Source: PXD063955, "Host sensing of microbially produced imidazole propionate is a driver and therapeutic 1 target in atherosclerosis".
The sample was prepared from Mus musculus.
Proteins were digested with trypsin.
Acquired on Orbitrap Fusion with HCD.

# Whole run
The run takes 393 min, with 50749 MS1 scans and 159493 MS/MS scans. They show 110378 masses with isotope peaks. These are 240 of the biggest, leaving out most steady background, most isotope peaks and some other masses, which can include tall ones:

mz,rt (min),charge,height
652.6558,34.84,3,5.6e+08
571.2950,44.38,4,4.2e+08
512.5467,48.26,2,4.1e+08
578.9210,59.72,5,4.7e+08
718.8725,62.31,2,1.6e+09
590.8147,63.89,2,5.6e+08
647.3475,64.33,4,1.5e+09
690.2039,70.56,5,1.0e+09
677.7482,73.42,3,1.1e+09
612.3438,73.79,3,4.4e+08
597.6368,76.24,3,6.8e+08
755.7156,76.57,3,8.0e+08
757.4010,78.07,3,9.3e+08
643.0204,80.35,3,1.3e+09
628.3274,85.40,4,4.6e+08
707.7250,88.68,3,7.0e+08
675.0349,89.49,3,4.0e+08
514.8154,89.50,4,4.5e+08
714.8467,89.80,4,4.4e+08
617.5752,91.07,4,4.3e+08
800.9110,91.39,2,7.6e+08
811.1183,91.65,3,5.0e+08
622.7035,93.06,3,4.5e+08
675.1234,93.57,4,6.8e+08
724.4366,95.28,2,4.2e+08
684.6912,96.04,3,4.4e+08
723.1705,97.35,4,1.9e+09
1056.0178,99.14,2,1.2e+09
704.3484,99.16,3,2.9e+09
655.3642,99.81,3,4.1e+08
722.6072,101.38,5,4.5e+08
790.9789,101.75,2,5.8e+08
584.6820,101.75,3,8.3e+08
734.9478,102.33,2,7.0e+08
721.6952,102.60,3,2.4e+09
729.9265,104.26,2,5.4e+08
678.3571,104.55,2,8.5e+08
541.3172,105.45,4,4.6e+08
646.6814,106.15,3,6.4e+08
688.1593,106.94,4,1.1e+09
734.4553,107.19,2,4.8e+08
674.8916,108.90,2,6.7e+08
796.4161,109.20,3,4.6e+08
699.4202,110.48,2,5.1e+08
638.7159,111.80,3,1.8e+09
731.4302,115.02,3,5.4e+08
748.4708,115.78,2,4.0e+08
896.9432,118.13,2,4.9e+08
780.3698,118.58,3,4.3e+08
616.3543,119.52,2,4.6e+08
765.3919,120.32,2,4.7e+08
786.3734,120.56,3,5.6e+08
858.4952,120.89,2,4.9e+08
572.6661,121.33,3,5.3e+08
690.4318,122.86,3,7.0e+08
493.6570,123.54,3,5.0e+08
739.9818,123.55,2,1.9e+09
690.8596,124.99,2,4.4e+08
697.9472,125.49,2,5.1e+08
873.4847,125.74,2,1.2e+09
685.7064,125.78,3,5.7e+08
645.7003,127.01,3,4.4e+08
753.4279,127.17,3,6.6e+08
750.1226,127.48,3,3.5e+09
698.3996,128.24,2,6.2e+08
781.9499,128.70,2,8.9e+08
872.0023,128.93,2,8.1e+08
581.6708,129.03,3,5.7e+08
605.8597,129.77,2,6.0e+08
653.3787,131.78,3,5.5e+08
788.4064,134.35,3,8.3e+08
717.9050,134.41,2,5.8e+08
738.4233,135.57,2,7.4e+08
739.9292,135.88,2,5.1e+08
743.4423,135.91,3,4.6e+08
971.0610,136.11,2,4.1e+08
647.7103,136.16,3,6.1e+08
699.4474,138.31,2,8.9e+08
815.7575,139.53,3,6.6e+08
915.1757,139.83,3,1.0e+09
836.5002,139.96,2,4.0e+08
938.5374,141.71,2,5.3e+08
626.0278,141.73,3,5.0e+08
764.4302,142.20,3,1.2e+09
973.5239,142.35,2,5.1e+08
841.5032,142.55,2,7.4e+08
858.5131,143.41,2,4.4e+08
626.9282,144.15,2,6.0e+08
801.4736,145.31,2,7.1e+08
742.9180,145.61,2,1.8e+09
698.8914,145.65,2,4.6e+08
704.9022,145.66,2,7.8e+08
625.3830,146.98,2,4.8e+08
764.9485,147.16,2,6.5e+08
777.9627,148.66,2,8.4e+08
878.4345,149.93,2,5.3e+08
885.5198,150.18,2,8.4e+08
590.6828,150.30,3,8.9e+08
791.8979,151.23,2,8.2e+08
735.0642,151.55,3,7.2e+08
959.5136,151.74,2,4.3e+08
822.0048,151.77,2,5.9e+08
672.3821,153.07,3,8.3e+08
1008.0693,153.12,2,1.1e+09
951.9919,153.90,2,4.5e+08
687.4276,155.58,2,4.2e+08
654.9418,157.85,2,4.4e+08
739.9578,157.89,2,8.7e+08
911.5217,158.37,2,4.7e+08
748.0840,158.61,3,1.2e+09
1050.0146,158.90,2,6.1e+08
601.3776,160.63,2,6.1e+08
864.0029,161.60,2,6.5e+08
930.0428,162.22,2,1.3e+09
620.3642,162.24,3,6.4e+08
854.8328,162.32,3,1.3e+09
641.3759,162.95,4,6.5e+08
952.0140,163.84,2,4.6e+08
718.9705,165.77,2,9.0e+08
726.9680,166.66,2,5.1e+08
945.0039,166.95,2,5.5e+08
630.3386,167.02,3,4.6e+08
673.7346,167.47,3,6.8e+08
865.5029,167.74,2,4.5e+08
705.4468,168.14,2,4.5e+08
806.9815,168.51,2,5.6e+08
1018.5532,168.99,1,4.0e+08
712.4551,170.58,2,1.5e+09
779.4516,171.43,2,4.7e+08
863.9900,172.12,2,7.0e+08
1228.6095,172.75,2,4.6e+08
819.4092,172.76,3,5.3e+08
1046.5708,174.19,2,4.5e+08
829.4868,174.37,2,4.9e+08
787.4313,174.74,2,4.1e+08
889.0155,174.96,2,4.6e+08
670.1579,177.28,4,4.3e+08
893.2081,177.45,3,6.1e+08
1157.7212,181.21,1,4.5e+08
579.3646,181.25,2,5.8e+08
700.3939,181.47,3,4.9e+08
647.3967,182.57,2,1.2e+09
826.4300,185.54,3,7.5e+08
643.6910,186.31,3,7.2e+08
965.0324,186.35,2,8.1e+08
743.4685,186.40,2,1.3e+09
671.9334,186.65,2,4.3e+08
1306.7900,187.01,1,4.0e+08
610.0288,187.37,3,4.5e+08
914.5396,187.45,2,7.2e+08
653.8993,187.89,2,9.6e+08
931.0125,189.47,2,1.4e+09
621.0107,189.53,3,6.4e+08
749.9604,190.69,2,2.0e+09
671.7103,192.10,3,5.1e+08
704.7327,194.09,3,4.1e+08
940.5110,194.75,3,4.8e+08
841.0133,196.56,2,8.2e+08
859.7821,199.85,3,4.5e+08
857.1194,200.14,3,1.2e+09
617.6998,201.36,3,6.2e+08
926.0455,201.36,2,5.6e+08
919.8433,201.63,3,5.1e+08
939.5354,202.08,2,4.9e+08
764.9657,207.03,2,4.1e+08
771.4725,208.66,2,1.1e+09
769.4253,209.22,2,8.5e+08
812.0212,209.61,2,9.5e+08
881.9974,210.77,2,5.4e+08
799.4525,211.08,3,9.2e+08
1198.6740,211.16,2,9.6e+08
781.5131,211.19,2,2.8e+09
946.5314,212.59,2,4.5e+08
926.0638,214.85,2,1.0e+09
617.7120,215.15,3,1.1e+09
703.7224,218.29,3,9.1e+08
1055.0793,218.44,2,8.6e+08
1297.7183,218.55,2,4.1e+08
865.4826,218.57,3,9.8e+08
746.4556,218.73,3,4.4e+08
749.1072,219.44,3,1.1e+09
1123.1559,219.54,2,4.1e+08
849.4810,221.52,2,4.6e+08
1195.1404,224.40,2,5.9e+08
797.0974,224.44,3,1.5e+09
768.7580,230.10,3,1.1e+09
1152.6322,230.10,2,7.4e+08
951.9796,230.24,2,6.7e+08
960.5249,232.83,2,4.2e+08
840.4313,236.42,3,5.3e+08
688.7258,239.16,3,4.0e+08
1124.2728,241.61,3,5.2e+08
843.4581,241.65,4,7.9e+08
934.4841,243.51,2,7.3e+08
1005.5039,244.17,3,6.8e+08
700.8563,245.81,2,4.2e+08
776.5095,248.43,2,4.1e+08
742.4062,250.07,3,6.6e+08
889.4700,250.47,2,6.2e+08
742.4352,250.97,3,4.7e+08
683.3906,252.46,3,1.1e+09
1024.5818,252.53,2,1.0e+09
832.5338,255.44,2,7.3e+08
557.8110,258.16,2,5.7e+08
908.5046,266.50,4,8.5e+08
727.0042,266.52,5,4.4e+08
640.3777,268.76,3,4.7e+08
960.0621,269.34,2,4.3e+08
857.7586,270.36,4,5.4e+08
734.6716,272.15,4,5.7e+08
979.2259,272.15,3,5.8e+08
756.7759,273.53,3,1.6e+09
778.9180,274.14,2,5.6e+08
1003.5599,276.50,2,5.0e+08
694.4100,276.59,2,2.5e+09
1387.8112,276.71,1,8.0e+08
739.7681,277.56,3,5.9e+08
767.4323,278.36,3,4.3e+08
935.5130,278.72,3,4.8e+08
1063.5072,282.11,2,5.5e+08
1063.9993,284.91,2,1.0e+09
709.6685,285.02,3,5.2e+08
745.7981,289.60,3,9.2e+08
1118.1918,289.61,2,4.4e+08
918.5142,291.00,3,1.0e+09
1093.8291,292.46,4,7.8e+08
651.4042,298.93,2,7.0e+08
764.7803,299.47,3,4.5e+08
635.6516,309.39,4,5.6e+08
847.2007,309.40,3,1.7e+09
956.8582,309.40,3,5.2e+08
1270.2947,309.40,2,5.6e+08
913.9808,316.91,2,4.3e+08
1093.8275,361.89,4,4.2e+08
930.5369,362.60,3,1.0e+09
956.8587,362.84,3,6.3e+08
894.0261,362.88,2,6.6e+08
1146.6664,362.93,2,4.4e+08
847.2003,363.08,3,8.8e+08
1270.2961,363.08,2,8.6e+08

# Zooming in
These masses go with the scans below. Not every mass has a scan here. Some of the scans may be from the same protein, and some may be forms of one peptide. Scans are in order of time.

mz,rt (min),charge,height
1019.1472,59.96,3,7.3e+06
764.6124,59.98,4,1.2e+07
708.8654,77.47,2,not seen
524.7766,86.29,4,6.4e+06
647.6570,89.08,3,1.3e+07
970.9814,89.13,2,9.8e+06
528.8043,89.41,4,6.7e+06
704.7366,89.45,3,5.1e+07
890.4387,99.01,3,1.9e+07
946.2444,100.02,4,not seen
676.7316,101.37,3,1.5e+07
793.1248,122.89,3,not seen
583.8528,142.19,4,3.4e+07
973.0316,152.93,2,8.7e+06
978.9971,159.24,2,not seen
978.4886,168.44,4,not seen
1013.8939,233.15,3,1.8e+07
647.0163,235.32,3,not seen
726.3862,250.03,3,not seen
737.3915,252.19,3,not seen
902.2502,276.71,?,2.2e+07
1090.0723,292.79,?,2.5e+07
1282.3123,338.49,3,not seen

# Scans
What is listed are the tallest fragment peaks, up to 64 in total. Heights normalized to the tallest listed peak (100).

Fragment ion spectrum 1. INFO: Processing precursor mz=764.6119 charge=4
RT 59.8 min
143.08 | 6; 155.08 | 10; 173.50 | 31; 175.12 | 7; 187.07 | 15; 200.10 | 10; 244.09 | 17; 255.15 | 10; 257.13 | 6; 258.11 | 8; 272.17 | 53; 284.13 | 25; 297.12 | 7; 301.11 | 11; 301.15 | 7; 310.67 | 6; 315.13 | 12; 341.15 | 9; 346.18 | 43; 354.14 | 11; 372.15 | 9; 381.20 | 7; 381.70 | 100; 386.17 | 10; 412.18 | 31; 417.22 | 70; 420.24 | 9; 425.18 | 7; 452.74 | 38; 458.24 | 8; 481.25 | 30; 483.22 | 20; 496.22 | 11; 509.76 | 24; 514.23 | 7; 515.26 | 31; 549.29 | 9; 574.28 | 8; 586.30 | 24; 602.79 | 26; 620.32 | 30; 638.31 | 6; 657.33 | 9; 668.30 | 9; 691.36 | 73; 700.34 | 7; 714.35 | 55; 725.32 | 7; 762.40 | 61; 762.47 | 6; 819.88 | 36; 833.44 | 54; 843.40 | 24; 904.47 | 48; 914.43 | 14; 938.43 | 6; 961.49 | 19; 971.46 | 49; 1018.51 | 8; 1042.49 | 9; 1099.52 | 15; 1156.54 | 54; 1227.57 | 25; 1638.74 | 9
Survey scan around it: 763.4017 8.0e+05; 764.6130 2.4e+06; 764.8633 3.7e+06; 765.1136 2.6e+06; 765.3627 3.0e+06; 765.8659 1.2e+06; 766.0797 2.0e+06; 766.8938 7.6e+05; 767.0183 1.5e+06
Fragment matches: internal-AA 143.08 | internal-PG 155.08 | y1 175.12 | internal-GE 187.07 | internal-QA 200.10 | internal-GGE 244.09 | y2-NH3 255.15 | internal-QAG 257.13 | internal-EQ 258.11 | y2 272.17 | internal-PGE 284.13 | internal-GEQ-H2O 297.12 | internal-GGEG 301.11 | internal-GEQ 315.13 | internal-GGEP 341.15 | internal-GEQA 386.17 | internal-PGEQ 412.18 | b1 420.24 | y4 458.24 | internal-PGEQA 483.22 | y5 515.26 | b2 549.29 | y6 586.30 | b3 620.32 | y7 657.33 | b4 691.36 | y8 714.35 | b5 762.40 | y19 2+ 819.88 | b6 833.44 | y9 843.40 | b7 904.47 | y10 914.43 | b8 961.49 | y11 971.46 | b9 1018.51 | y12 1042.49 | y13 1099.52 | y14 1156.54 | y15 1227.57 | y19 1638.74
Proposed peptides: {"[TMTpro]-DEAAAAAGGEGAAAPGEQAGGAGAEGAAGGEPR": "almost certain, 99%"}
Source protein: Myristoylated alanine-rich C-kinase substrate (Marcks, P26645)

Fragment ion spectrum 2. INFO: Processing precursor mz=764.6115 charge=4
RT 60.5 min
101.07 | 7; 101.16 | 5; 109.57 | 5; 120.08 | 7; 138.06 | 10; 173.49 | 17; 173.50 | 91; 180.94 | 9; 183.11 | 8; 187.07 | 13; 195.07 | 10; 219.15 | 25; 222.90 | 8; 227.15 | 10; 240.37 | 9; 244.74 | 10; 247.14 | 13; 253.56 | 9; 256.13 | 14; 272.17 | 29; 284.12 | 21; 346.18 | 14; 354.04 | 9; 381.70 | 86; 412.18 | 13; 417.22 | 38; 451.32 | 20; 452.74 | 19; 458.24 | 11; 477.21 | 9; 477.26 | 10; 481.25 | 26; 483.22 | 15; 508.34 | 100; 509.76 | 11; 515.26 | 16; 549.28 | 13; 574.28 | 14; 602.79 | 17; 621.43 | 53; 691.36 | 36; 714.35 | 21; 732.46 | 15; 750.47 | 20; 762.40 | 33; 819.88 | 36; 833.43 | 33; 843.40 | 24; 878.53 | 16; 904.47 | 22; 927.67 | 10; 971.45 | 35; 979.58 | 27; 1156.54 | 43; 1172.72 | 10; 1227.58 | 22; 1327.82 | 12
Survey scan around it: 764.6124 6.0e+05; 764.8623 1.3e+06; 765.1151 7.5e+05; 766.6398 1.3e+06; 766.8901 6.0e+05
The same precursor as scan 1. Shared peaks include scan 1's y4, y5, y8, y9, y11, y14, y15 and y19 2+.
Fragment matches: Q immonium 101.07 | y2 272.17 | internal-PGE 284.12 | internal-PGEQ 412.18 | y4 458.24 | internal-PGEQA 483.22 | y5 515.26 | b2 549.28 | b4 691.36 | y8 714.35 | b5 762.40 | y19 2+ 819.88 | b6 833.43 | y9 843.40 | b7 904.47 | y11 971.45 | y14 1156.54 | y15 1227.58
Proposed peptides: {"[TMTpro]-DEAAAAAGGEGAAAPGEQAGGAGAEGAAGGEPR": "highly likely, 90%"}
Source protein: Myristoylated alanine-rich C-kinase substrate (Marcks, P26645)

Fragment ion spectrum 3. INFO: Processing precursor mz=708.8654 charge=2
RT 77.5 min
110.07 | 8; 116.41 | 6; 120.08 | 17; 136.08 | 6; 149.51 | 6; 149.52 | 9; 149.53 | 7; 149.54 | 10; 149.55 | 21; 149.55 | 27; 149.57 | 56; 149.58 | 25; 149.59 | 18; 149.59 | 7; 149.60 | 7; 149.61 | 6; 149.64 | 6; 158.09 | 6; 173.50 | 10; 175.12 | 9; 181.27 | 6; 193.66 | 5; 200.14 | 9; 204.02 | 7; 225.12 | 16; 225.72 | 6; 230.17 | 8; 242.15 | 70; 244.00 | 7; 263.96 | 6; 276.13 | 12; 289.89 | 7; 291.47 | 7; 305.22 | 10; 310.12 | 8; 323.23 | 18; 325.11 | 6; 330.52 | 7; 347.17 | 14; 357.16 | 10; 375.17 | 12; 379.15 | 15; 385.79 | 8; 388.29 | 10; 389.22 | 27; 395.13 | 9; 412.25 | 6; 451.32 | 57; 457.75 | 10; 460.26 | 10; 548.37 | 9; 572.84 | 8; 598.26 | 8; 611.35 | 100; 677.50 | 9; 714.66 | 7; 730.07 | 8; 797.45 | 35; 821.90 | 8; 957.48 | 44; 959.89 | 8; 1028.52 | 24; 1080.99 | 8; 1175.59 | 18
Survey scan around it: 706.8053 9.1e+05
Fragment matches: F immonium 120.08 | b2-NH3 225.12 | b2 242.15 | internal-QF 276.13 | intact tag 305.22 | internal-QFA 347.17 | internal-FAC[Carbamidomethyl] 379.15 | b3 389.22 | y1 451.32 | b4 460.26 | y2 611.35 | y4 797.45 | y5 957.48 | y6 1028.52 | y7 1175.59
Proposed peptides: {"IQFAC[Carbamidomethyl]SVC[Carbamidomethyl]K[TMTpro]": "almost certain, 99%"}
Source protein: A-kinase anchor protein 8 (Akap8, Q9DBR0)

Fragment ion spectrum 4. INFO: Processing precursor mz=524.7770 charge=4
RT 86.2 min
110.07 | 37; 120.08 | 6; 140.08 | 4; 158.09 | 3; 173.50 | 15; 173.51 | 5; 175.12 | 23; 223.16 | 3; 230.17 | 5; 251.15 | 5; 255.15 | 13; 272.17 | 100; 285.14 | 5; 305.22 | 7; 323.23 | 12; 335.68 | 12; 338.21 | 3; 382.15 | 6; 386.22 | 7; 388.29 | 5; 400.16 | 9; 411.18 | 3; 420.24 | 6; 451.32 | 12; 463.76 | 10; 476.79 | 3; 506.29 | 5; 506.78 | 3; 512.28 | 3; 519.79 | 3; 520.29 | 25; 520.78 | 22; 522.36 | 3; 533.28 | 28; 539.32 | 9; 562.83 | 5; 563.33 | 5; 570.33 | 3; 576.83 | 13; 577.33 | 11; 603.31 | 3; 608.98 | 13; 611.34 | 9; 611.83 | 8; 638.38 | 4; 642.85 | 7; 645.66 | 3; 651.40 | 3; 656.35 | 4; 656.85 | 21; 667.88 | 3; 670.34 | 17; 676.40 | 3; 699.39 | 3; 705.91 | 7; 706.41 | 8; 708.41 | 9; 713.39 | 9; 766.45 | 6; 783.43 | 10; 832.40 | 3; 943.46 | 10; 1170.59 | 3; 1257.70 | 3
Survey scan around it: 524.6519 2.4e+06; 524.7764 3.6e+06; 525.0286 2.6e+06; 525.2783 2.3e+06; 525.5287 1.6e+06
Fragment matches: nothing assigned
Proposed peptides: no reliable match

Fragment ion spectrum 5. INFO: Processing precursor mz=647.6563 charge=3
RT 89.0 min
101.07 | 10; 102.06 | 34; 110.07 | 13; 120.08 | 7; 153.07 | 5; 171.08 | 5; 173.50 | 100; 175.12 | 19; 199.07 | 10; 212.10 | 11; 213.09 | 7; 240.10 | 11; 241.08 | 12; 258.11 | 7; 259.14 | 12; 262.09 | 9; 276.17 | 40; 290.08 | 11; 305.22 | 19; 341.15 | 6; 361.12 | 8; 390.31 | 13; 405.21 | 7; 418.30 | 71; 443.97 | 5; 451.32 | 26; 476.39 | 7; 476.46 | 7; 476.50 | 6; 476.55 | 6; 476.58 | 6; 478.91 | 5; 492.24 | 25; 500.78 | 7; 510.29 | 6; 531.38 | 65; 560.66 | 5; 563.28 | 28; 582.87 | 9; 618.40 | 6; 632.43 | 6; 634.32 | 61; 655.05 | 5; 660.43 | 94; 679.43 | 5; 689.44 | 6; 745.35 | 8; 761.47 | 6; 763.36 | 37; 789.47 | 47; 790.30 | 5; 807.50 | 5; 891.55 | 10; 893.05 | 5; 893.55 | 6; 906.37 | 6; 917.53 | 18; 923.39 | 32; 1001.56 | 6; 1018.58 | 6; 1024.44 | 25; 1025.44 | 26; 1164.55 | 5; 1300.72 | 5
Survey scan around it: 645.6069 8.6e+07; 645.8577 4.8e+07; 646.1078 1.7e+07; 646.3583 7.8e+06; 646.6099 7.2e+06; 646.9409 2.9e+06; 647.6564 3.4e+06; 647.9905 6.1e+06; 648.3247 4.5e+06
Fragment matches: Q immonium 101.07 | E immonium 102.06 | y1 175.12 | internal-EQ-H2O 240.10 | internal-EQ 258.11 | y2-NH3 259.14 | internal-TC[Carbamidomethyl] 262.09 | y2 276.17 | internal-C[Carbamidomethyl]E 290.08 | intact tag 305.22 | internal-C[Carbamidomethyl]EA 361.12 | a1 390.31 | y3 405.21 | b1 418.30 | y4 492.24 | b2 531.38 | y5 563.28 | a3 632.43 | y6 634.32 | b3 660.43 | y7-H2O 745.35 | a4 761.47 | y7 763.36 | b4 789.47 | y8-NH3 906.37 | b5 917.53 | y8 923.39 | b6 1018.58 | y9 1024.44 | y9 isotope 1025.44
Proposed peptides: {"[TMTpro]-LLEEQTC[Carbamidomethyl]EAASETR": "almost certain, 99%"}
Source protein: A-kinase anchor protein 8 (Akap8, Q9DBR0)

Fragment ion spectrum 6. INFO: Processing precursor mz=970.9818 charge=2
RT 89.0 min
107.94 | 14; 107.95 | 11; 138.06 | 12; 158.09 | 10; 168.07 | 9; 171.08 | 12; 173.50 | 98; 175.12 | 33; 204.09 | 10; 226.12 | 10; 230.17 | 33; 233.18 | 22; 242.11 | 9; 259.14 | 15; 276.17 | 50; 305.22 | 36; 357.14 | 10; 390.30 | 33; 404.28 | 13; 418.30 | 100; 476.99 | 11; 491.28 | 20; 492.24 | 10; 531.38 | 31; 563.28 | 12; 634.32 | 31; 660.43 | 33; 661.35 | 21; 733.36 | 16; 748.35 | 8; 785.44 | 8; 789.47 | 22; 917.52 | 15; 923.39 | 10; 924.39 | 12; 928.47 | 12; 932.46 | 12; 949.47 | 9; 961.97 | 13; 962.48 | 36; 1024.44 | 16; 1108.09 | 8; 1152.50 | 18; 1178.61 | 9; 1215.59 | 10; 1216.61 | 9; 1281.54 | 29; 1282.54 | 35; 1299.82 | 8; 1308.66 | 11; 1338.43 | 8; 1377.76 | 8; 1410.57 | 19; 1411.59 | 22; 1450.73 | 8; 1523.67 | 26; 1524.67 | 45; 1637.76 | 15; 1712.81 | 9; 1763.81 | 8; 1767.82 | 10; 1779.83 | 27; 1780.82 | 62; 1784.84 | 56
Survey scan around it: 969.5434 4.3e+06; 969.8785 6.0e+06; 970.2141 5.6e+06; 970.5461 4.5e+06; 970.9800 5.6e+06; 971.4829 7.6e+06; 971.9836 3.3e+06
The same neutral mass as scan 5, in a different charge state and at about the same time. Shared peaks include that scan's b5, y1, y2, y4, y5, y6, y8 and y9.
Fragment matches: y1-NH3 158.09 | y1 175.12 | y2-NH3 259.14 | y2 276.17 | intact tag 305.22 | a1 390.30 | b1 418.30 | y4 492.24 | b2 531.38 | y5 563.28 | y6 634.32 | b3 660.43 | b4 789.47 | b5 917.52 | y8 923.39 | y8 isotope 924.39 | p-H2O 2+ 961.97 | p-NH3 2+ 962.48 | y9 1024.44 | y10 1152.50 | b7 1178.61 | y11 1281.54 | y11 isotope 1282.54 | y12 1410.57 | y12 isotope 1411.59 | y13 1523.67 | y13 isotope 1524.67
Proposed peptides: {"[TMTpro]-LLEEQTC[Carbamidomethyl]EAASETR": "almost certain, 99%"}
Source protein: A-kinase anchor protein 8 (Akap8, Q9DBR0)

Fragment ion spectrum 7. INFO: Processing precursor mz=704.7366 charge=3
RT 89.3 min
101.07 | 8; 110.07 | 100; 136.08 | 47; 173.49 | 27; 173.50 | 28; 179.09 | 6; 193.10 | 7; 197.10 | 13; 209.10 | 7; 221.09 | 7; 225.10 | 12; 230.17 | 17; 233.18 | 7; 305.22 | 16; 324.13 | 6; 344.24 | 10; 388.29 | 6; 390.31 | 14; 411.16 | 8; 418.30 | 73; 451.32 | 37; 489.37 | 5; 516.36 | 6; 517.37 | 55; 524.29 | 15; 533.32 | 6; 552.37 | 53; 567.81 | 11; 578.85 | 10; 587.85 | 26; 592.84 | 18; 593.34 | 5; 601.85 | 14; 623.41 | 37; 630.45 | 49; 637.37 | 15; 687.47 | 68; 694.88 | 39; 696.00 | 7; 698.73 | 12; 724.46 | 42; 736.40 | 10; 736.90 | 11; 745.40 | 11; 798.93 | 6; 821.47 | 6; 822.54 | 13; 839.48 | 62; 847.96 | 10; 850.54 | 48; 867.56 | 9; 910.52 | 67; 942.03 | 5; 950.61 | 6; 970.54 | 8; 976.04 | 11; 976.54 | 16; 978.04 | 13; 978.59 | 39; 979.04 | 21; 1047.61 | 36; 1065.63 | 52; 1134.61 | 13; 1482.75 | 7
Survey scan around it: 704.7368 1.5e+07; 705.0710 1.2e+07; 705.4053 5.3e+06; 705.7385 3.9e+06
Fragment matches: Q immonium 101.07 | H immonium 110.07 | Y immonium 136.08 | internal-GY-CO 193.10 | internal-SH-CO 197.10 | internal-HA 209.10 | internal-GY 221.09 | internal-SH 225.10 | intact tag 305.22 | internal-HAD 324.13 | a1 390.31 | internal-SHAD 411.16 | b1 418.30 | y1 451.32 | a2 489.37 | b2 517.37 | y7 2+ 524.29 | y2 552.37 | y8 2+ 567.81 | b8-H2O 2+ 592.84 | b8-NH3 2+ 593.34 | b8 2+ 601.85 | y3 623.41 | b3 630.45 | b9 2+ 637.37 | b4 687.47 | b10 2+ 694.88 | p-H2O 3+ 698.73 | y4 724.46 | b11-H2O 2+ 736.40 | b11-H2O 2+ isotope 736.90 | b11 2+ 745.40 | y5-H2O 821.47 | a5 822.54 | y5 839.48 | y13 2+ 847.96 | b5 850.54 | y6 910.52 | a6 950.61 | b6 978.59 | b7 1065.63 | y8 1134.61 | y11 1482.75
Proposed peptides: {"[TMTpro]-IVIGYQSHADTATK[TMTpro]": "almost certain, 99%"}
Source protein: Eukaryotic translation initiation factor 4E (Eif4e, P63073)

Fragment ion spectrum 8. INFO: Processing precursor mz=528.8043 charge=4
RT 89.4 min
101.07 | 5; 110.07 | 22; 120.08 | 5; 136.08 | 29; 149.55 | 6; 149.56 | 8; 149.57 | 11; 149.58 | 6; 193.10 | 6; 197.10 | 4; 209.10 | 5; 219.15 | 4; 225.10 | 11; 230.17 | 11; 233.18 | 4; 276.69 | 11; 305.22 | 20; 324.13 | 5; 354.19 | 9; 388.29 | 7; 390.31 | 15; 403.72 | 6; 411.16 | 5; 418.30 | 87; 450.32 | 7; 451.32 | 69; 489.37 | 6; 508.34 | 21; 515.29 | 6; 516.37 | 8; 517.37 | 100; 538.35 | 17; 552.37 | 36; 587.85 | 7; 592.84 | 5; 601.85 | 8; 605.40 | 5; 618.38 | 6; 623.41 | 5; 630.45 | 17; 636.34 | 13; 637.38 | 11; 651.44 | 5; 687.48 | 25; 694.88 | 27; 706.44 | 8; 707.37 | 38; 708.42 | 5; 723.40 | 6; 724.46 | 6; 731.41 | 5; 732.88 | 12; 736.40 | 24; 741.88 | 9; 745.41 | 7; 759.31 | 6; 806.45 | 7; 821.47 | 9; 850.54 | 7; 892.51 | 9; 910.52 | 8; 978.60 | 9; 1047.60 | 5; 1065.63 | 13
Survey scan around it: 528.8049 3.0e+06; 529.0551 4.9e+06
Same neutral mass as scan 7, at another charge and at about the same time. Recurring here: that scan's b8 2+, b10 2+, b11 2+, y1, y2, y3, y4 and y6.
Fragment matches: Q immonium 101.07 | H immonium 110.07 | Y immonium 136.08 | internal-SH-CO 197.10 | internal-HA 209.10 | internal-SH 225.10 | y2 2+ 276.69 | intact tag 305.22 | internal-HAD 324.13 | a1 390.31 | internal-SHAD 411.16 | b1 418.30 | y1 451.32 | a2 489.37 | y7-H2O 2+ 515.29 | b2 517.37 | y2 552.37 | b8-H2O 2+ 592.84 | b8 2+ 601.85 | y3-H2O 605.40 | y3 623.41 | b3 630.45 | b4 687.48 | b10 2+ 694.88 | y4-H2O 706.44 | y4 724.46 | y11-H2O 2+ 732.88 | b11-H2O 2+ 736.40 | y11 2+ 741.88 | b11 2+ 745.41 | y5-H2O 821.47 | b5 850.54 | y6-H2O 892.51 | y6 910.52 | b6 978.60 | b7 1065.63
Proposed peptides: {"[TMTpro]-IVIGYQSHADTATK[TMTpro]": "almost certain, 99%"}
Source protein: Eukaryotic translation initiation factor 4E (Eif4e, P63073)

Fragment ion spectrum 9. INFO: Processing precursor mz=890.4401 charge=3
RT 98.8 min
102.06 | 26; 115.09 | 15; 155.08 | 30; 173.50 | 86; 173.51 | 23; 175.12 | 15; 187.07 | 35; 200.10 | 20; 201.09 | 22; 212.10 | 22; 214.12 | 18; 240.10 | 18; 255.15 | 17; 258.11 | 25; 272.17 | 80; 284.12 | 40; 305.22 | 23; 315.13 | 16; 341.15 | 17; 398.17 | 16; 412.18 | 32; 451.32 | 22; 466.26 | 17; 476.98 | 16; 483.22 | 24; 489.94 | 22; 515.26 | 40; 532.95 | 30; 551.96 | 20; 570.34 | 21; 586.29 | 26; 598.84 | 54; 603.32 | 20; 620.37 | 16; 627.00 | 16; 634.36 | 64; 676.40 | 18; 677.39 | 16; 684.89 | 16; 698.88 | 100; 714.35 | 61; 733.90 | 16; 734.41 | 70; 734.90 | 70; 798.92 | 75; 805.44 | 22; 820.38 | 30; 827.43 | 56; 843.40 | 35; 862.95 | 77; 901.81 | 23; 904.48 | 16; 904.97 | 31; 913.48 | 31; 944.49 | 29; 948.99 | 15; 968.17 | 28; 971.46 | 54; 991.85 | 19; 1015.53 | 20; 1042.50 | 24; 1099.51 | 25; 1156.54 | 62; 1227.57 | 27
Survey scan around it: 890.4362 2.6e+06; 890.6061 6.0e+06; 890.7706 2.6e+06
Relative to scan 2, this peptide measures about 386.12 Da lighter. Shared peaks include that scan's y2, y5, y8, y9, y11, y14 and y15.
Fragment matches: E immonium 102.06 | y1 175.12 | internal-AAG 200.10 | internal-AAA 214.12 | internal-EGA-H2O 240.10 | y2-NH3 255.15 | internal-EGA 258.11 | y2 272.17 | internal-PGE 284.12 | intact tag 305.22 | internal-GEQ 315.13 | internal-GGEP 341.15 | internal-PGEQ 412.18 | internal-PGEQA 483.22 | y5 515.26 | y6 586.29 | y8 714.35 | y9 843.40 | y11 971.46 | y13 1099.51 | y14 1156.54 | y15 1227.57
Proposed peptides: {"[TMTpro]-AAAGGEGAAAPGEQAGGAGAEGAAGGEPR": "highly likely, 90%"}
Source protein: Myristoylated alanine-rich C-kinase substrate (Marcks, P26645)

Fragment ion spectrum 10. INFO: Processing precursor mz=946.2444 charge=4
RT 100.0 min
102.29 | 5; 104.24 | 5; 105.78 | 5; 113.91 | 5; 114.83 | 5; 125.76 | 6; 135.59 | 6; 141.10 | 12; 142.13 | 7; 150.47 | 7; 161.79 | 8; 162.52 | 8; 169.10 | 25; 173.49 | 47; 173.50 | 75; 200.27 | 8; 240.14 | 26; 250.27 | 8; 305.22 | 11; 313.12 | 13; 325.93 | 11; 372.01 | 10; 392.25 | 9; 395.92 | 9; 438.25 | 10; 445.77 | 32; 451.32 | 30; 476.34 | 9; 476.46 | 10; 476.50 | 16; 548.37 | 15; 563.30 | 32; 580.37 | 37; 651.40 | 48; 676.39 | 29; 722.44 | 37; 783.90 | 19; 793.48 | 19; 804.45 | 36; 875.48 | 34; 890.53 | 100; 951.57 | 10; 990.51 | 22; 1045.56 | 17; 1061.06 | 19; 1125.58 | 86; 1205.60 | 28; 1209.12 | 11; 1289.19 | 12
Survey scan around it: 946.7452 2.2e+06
Fragment matches: internal-AP-CO 141.10 | internal-AP 169.10 | internal-APA 240.14 | intact tag 305.22 | y6 2+ 445.77 | y1 451.32 | b2 563.30 | y2 580.37 | y3 651.40 | b3 676.39 | y4 722.44 | y5 793.48 | b4 804.45 | b5 875.48 | y6 890.53 | b6 990.51 | b15 2+ 1061.06 | b16 2+ 1125.58 | b9 1205.60 | y21 2+ 1289.19
Proposed peptides: {"[TMTpro]-EELQAN[Deamidated]GSAPAADK[TMTpro]EEPASGSAATPAAAEK[TMTpro]": "highly likely, 90%"}
Source protein: Myristoylated alanine-rich C-kinase substrate (Marcks, P26645)

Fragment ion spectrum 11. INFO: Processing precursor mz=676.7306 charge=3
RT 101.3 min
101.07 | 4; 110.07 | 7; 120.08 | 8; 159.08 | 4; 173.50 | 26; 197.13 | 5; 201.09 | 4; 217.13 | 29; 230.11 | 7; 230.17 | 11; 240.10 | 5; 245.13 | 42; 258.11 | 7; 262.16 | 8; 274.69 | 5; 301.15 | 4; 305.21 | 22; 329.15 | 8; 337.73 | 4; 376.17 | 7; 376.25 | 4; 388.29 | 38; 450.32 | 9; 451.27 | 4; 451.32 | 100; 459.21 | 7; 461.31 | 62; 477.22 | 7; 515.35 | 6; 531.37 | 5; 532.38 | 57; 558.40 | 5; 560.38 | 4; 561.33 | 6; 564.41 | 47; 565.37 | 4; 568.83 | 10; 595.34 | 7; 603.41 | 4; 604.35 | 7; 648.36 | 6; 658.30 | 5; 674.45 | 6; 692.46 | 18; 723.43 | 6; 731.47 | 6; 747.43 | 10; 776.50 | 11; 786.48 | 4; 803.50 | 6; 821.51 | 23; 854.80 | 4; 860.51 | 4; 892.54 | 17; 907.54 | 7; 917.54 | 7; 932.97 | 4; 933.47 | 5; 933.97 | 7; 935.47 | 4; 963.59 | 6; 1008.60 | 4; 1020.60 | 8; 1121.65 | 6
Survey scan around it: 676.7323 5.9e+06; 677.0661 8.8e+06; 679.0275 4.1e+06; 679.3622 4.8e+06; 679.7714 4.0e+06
Fragment matches: Q immonium 101.07 | F immonium 120.08 | internal-TG 159.08 | internal-AE 201.09 | internal-PF-CO 217.13 | internal-TGA 230.11 | internal-EQ-H2O 240.10 | internal-PF 245.13 | internal-EQ 258.11 | internal-TGAA 301.15 | intact tag 305.21 | internal-AEQ 329.15 | internal-PFM 376.17 | y1 451.32 | internal-PFMT 477.22 | b2-NH3 515.35 | b2 532.38 | y8 2+ 561.33 | y2 564.41 | b8 2+ 568.83 | b9-H2O 2+ 595.34 | b9 2+ 604.35 | y3 692.46 | b4 776.50 | y4-H2O 803.50 | y4 821.51 | y5 892.54 | b5 907.54 | y6 963.59 | b6 1008.60 | y7 1020.60 | y8 1121.65
Proposed peptides: {"VK[TMTpro]PFMTGAAEQIK[TMTpro]": "almost certain, 99%"}
Source protein: Translationally-controlled tumor protein (Tpt1, P63028)

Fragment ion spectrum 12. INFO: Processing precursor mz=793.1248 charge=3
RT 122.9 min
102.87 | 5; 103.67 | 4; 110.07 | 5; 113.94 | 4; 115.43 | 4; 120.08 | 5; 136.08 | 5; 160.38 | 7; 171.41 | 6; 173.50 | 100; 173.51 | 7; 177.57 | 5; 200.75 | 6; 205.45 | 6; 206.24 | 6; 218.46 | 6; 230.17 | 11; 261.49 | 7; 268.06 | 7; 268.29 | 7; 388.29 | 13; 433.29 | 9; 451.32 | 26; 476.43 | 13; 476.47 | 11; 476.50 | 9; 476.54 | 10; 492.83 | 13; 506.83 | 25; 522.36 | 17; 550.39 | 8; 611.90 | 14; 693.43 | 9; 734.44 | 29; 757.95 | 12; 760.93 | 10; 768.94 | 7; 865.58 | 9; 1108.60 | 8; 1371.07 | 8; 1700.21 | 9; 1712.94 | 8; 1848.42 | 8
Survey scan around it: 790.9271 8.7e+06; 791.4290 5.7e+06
Fragment matches: F immonium 120.08 | Y immonium 136.08 | b2 2+ 433.29 | y1 451.32 | b3 2+ 506.83 | y2 522.36 | b5 2+ 611.90 | b6 2+ 693.43 | y4 734.44 | b7 2+ 757.95 | b2 865.58
Proposed peptides: {"[TMTpro]-K[TMTpro]QFPLYEEPDAK[TMTpro]": "almost certain, 99%"}
Source protein: A-kinase anchor protein 8 (Akap8, Q9DBR0)

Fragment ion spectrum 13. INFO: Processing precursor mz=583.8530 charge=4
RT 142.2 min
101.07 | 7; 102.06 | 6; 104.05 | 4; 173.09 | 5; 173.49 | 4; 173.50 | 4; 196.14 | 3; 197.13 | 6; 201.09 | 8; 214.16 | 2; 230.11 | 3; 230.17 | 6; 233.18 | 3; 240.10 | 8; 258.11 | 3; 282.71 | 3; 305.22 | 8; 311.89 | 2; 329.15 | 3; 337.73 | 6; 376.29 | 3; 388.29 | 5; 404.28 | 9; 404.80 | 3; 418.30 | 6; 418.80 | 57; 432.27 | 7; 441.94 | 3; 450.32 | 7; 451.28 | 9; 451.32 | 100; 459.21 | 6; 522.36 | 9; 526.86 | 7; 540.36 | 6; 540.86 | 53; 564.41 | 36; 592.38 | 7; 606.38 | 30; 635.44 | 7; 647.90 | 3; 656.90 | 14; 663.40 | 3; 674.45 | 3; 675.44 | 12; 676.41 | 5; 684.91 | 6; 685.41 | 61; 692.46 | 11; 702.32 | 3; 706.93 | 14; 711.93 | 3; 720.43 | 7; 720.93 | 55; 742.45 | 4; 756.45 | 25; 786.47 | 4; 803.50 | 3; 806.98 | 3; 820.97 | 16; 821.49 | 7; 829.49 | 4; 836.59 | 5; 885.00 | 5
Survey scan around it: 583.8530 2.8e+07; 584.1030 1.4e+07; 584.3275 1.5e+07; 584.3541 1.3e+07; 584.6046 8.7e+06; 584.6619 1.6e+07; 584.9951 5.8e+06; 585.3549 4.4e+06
Against scan 11, the neutral mass is about 304.21 Da heavier. Recurring here: that scan's y1, y2 and y3. Shifted by that mass, divided by the ion's charge: scan 11's b2 to 836.59, b8 2+ to 720.93, b9 2+ to 756.45.
Fragment matches: Q immonium 101.07 | E immonium 102.06 | M immonium 104.05 | internal-AE-CO 173.09 | internal-AE 201.09 | internal-TGA 230.11 | internal-EQ-H2O 240.10 | internal-EQ 258.11 | y2 2+ 282.71 | intact tag 305.22 | internal-AEQ 329.15 | a1 376.29 | b1 404.28 | b2 2+ 418.80 | y1 451.32 | b4 2+ 540.86 | y2 564.41 | b5 2+ 606.38 | b6-H2O 2+ 647.90 | b6 2+ 656.90 | y3-H2O 674.45 | y3-NH3 675.44 | b7-H2O 2+ 676.41 | b7 2+ 685.41 | y3 692.46 | b8-H2O 2+ 711.93 | b8 2+ 720.93 | b9 2+ 756.45 | y4-H2O 803.50 | b10 2+ 820.97 | b2 836.59 | b11 2+ 885.00
Proposed peptides: {"[TMTpro]-VK[TMTpro]PFMTGAAEQIK[TMTpro]": "almost certain, 99%"}
Source protein: Translationally-controlled tumor protein (Tpt1, P63028)

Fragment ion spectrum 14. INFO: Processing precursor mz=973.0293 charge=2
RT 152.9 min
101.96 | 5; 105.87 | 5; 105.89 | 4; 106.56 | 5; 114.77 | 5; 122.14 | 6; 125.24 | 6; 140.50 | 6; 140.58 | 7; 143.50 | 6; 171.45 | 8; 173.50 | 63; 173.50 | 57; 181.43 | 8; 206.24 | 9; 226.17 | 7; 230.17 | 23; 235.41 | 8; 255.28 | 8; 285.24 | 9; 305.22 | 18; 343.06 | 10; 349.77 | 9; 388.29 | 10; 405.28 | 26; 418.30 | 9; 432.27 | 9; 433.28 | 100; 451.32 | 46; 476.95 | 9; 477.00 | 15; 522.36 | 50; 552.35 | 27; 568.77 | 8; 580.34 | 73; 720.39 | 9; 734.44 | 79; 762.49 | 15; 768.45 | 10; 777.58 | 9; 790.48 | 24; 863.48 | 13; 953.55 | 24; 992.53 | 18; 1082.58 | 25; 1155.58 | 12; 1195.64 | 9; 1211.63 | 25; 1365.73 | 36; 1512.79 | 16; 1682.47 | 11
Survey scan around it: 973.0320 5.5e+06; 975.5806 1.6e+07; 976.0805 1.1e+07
Against scan 12, the neutral mass is about 432.31 Da lighter. Shared peaks include that scan's y1, y2 and y4. Shifted by that mass: scan 12's b2 to 433.28 (b1 here).
Fragment matches: intact tag 305.22 | a1 405.28 | b1 433.28 | y1 451.32 | y2 522.36 | a2 552.35 | b2 580.34 | y4 734.44 | b4 790.48 | y5 863.48 | b5 953.55 | y6 992.53 | b6 1082.58 | y7 1155.58 | b7 1211.63 | y9 1365.73 | y10 1512.79
Proposed peptides: {"[TMTpro]-QFPLYEEPDAK[TMTpro]": "almost certain, 99%"}
Source protein: A-kinase anchor protein 8 (Akap8, Q9DBR0)

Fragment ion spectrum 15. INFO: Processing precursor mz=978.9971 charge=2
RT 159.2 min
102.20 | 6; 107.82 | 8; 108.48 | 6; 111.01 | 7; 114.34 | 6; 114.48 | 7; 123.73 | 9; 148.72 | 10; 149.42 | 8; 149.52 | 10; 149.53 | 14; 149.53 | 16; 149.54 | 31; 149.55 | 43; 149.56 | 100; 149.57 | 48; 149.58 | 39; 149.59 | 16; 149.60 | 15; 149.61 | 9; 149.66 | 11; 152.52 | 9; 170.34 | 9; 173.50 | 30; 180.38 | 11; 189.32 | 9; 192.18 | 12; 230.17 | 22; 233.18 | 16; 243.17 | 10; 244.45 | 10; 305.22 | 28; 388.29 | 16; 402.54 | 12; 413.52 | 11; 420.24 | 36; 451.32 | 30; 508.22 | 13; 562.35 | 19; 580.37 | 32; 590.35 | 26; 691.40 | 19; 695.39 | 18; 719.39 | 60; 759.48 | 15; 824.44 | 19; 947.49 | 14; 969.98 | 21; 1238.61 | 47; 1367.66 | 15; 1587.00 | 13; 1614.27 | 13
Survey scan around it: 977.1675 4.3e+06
Fragment matches: intact tag 305.22 | b1 420.24 | y1 451.32 | a3 562.35 | y2 580.37 | b3 590.35 | a4 691.40 | y3 695.39 | b4 719.39 | y4 824.44 | b6 947.49 | p-H2O 2+ 969.98 | y7 1238.61 | y8 1367.66
Proposed peptides: {"[TMTpro]-DGIEPMWEDEK[TMTpro]": "almost certain, 99%"}
Source protein: Eukaryotic translation initiation factor 4E (Eif4e, P63073)

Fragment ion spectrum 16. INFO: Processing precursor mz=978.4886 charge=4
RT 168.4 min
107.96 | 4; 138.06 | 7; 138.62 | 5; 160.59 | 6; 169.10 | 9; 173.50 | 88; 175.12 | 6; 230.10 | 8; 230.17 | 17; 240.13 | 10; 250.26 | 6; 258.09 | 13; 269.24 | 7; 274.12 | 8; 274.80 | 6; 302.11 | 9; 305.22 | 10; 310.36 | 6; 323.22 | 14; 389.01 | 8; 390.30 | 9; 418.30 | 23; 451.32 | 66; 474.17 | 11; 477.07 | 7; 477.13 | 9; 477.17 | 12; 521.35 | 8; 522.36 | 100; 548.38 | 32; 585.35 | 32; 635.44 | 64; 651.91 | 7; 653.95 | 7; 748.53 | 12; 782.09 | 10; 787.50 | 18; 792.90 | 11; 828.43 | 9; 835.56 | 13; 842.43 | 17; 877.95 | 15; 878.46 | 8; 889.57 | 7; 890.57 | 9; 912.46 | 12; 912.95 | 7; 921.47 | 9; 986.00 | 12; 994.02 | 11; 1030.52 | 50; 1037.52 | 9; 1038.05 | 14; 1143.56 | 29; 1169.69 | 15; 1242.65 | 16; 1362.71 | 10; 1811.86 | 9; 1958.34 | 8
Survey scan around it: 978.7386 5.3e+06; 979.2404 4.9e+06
Fragment matches: internal-PA 169.10 | internal-PC[Carbamidomethyl]-CO 230.10 | internal-PC[Carbamidomethyl] 258.09 | intact tag 305.22 | y1 451.32 | internal-PC[Carbamidomethyl]TD 474.17 | y2 522.36 | y3 635.44 | y4 748.53 | b14 2+ 792.90 | y5 835.56 | b15 2+ 842.43 | b16 2+ 877.95 | b17-H2O 2+ 912.46 | b17-NH3 2+ 912.95 | b17 2+ 921.47 | b18-H2O 2+ 986.00 | b19 2+ 1030.52 | b21 2+ 1143.56
Proposed peptides: {"[TMTpro]-TNDGGLAAGSPAMHVASFAPEPC[Carbamidomethyl]TDNSDSLIAK[TMTpro] at M+1": "highly likely, 85%"}
Source protein: A-kinase anchor protein 8 (Akap8, Q9DBR0)

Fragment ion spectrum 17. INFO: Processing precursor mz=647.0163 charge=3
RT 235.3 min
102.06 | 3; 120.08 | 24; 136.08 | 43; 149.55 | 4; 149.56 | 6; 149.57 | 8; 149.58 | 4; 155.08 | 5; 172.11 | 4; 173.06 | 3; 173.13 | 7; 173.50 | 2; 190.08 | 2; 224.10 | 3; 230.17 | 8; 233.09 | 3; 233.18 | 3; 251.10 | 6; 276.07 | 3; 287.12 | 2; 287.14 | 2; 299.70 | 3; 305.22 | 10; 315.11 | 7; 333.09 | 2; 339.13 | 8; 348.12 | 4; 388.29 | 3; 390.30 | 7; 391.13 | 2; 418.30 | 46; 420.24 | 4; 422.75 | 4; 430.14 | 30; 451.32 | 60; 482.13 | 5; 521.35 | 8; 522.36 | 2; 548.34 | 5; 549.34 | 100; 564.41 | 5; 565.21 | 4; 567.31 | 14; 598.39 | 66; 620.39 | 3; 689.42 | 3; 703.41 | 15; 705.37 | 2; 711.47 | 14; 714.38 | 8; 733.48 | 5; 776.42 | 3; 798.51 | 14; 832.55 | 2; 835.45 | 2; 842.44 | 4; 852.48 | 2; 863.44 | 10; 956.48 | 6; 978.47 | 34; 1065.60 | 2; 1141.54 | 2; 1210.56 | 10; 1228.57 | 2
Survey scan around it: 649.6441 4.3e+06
Fragment matches: F immonium 120.08 | Y immonium 136.08 | internal-PG 155.08 | internal-YS-H2O 233.09 | internal-YS 251.10 | internal-C[Carbamidomethyl]D 276.07 | y2 2+ 299.70 | intact tag 305.22 | internal-PGC[Carbamidomethyl] 315.11 | internal-GC[Carbamidomethyl]D 333.09 | a1 390.30 | b1 418.30 | internal-PGC[Carbamidomethyl]D 430.14 | y1 451.32 | a2 521.35 | b2 549.34 | y2 598.39 | b4 703.41 | y3 711.47 | y4 798.51 | a5 835.45 | b5 863.44 | b6 978.47 | b7 1141.54 | b8-H2O 1210.56 | b8 1228.57
Proposed peptides: {"[TMTpro]-LMPGC[Carbamidomethyl]DYSLFK[TMTpro]": "almost certain, 99%"}
Source protein: Eukaryotic translation initiation factor 4E (Eif4e, P63073)

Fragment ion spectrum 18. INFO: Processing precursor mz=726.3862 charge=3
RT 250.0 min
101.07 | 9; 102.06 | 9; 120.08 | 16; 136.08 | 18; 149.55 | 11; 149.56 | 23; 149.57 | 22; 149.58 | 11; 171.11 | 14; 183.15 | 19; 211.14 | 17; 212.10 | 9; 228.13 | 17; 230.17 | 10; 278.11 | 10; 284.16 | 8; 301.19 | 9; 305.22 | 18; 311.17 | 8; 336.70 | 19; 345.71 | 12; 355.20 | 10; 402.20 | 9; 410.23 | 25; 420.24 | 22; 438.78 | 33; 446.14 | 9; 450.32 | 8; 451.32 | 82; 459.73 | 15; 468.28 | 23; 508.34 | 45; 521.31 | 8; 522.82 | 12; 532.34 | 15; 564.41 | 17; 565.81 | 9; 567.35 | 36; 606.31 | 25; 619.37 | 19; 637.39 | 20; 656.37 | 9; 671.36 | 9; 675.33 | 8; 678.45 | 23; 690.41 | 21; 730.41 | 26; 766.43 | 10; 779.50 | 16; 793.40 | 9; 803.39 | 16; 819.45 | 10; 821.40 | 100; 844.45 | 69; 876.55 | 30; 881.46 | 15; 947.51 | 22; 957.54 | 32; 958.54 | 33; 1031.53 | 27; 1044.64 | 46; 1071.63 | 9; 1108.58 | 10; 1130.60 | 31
Fragment matches: Q immonium 101.07 | E immonium 102.06 | intact tag 305.22 | b5 819.45 | b6 947.51 | y10 1130.60
Proposed peptides: {"[TMTpro]-VEATNQVIAIEQSQADR at M+1": "less likely, 20%", "[TMTpro]-VEATNQVIAIEQ[Deamidated]SQADR": "less likely, 5%", "[TMTpro]-VEATNQVIAIEQSQ[Deamidated]ADR": "less likely, 5%", "[TMTpro]-DNLLATYDC[Carbamidomethyl]ENLK[TMTpro]": "less likely, 5%"}
Source protein: Myelin regulatory factor-like protein (Myrfl, Q3UN70), if the peptide is right

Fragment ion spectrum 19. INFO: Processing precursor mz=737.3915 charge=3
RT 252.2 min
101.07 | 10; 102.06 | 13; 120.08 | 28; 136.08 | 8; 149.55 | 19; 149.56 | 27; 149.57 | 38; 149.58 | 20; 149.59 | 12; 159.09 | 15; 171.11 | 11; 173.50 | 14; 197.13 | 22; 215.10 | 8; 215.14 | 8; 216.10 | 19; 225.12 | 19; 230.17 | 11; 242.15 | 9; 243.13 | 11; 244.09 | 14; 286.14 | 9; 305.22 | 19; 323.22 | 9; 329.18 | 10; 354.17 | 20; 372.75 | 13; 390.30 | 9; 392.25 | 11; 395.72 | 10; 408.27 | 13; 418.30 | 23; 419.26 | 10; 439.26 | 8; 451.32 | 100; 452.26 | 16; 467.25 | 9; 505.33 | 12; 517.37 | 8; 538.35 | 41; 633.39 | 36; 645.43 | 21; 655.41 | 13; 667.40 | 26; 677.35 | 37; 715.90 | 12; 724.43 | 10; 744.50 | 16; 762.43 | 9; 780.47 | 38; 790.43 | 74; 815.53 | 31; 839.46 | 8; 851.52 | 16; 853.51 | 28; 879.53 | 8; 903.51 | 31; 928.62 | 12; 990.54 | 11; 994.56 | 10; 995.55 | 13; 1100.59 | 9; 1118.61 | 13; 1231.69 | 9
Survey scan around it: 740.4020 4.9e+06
Fragment matches: nothing assigned
Proposed peptides: none found

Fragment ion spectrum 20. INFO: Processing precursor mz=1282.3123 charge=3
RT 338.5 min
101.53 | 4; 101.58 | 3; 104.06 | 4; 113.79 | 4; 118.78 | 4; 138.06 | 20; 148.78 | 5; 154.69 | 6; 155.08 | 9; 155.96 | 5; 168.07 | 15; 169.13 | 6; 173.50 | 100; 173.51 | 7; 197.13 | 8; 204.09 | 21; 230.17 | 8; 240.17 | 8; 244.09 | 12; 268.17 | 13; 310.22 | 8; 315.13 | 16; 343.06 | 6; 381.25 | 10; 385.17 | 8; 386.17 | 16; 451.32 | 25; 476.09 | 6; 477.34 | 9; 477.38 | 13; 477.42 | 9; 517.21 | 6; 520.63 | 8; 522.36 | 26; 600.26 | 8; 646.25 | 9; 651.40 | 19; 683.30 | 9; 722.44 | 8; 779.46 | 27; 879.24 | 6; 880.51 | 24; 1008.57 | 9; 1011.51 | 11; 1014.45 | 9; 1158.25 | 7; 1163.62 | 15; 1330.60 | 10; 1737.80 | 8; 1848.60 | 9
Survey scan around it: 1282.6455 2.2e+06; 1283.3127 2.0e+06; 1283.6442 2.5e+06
Fragment matches: b2 244.09 | internal-IPG 268.17 | internal-LPV 310.22 | b3 315.13 | internal-PVIA 381.25 | internal-PTAD 385.17 | b4 386.17 | y1 451.32 | b5 517.21 | y2 522.36 | y3 651.40 | y4 722.44 | y5 779.46 | y6 880.51 | y7 1008.57 | y16 2+ 1011.51 | b14 1330.60
Proposed peptides: {"NEAAMPTADAGSTLPVIAIPGIMEDELEQTGAEAK[TMTpro]": "highly likely, 90%"}
Source protein: A-kinase anchor protein 8 (Akap8, Q9DBR0)

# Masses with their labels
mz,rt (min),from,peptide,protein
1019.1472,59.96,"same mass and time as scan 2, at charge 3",[TMTpro]-DEAAAAAGGEGAAAPGEQAGGAGAEGAAGGEPR,Marcks
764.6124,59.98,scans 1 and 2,[TMTpro]-DEAAAAAGGEGAAAPGEQAGGAGAEGAAGGEPR,Marcks
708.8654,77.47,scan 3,IQFAC[Carbamidomethyl]SVC[Carbamidomethyl]K[TMTpro],Akap8
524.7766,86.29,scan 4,unknown,-
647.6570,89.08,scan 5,[TMTpro]-LLEEQTC[Carbamidomethyl]EAASETR,Akap8
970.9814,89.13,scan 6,[TMTpro]-LLEEQTC[Carbamidomethyl]EAASETR,Akap8
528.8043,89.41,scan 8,[TMTpro]-IVIGYQSHADTATK[TMTpro],Eif4e
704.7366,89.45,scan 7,[TMTpro]-IVIGYQSHADTATK[TMTpro],Eif4e
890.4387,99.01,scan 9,[TMTpro]-AAAGGEGAAAPGEQAGGAGAEGAAGGEPR,Marcks
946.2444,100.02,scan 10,[TMTpro]-EELQAN[Deamidated]GSAPAADK[TMTpro]EEPASGSAATPAAAEK[TMTpro],Marcks
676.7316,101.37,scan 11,VK[TMTpro]PFMTGAAEQIK[TMTpro],Tpt1
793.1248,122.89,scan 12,[TMTpro]-K[TMTpro]QFPLYEEPDAK[TMTpro],Akap8
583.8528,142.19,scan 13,[TMTpro]-VK[TMTpro]PFMTGAAEQIK[TMTpro],Tpt1
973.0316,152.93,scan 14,[TMTpro]-QFPLYEEPDAK[TMTpro],Akap8
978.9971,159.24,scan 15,[TMTpro]-DGIEPMWEDEK[TMTpro],Eif4e
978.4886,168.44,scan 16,[TMTpro]-TNDGGLAAGSPAMHVASFAPEPC[Carbamidomethyl]TDNSDSLIAK[TMTpro] at M+1,Akap8
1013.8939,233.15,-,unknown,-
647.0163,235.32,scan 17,[TMTpro]-LMPGC[Carbamidomethyl]DYSLFK[TMTpro],Eif4e
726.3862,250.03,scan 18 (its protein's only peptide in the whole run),[TMTpro]-VEATNQVIAIEQSQADR at M+1 (only a guess),"Myrfl, if the peptide is right (rests on one peptide)"
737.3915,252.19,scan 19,unknown,-
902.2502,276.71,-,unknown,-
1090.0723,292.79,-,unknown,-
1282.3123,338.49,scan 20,NEAAMPTADAGSTLPVIAIPGIMEDELEQTGAEAK[TMTpro],Akap8

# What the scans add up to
- Scans 1, 2, 9 and 10: 3 peptides of Myristoylated alanine-rich C-kinase substrate (Marcks, P26645). These scans cover residues 56-85 and 187-219 of its 309 residues.
- Scans 3, 5, 6, 12, 14, 16 and 20: 6 peptides of A-kinase anchor protein 8 (Akap8, Q9DBR0). These scans cover residues 63-95, 303-314, 385-393, 620-633 and 648-682 of its 687 residues.
- Scans 7, 8, 15 and 17: 3 peptides of Eukaryotic translation initiation factor 4E (Eif4e, P63073). These scans cover residues 85-106 and 193-206 of its 217 residues.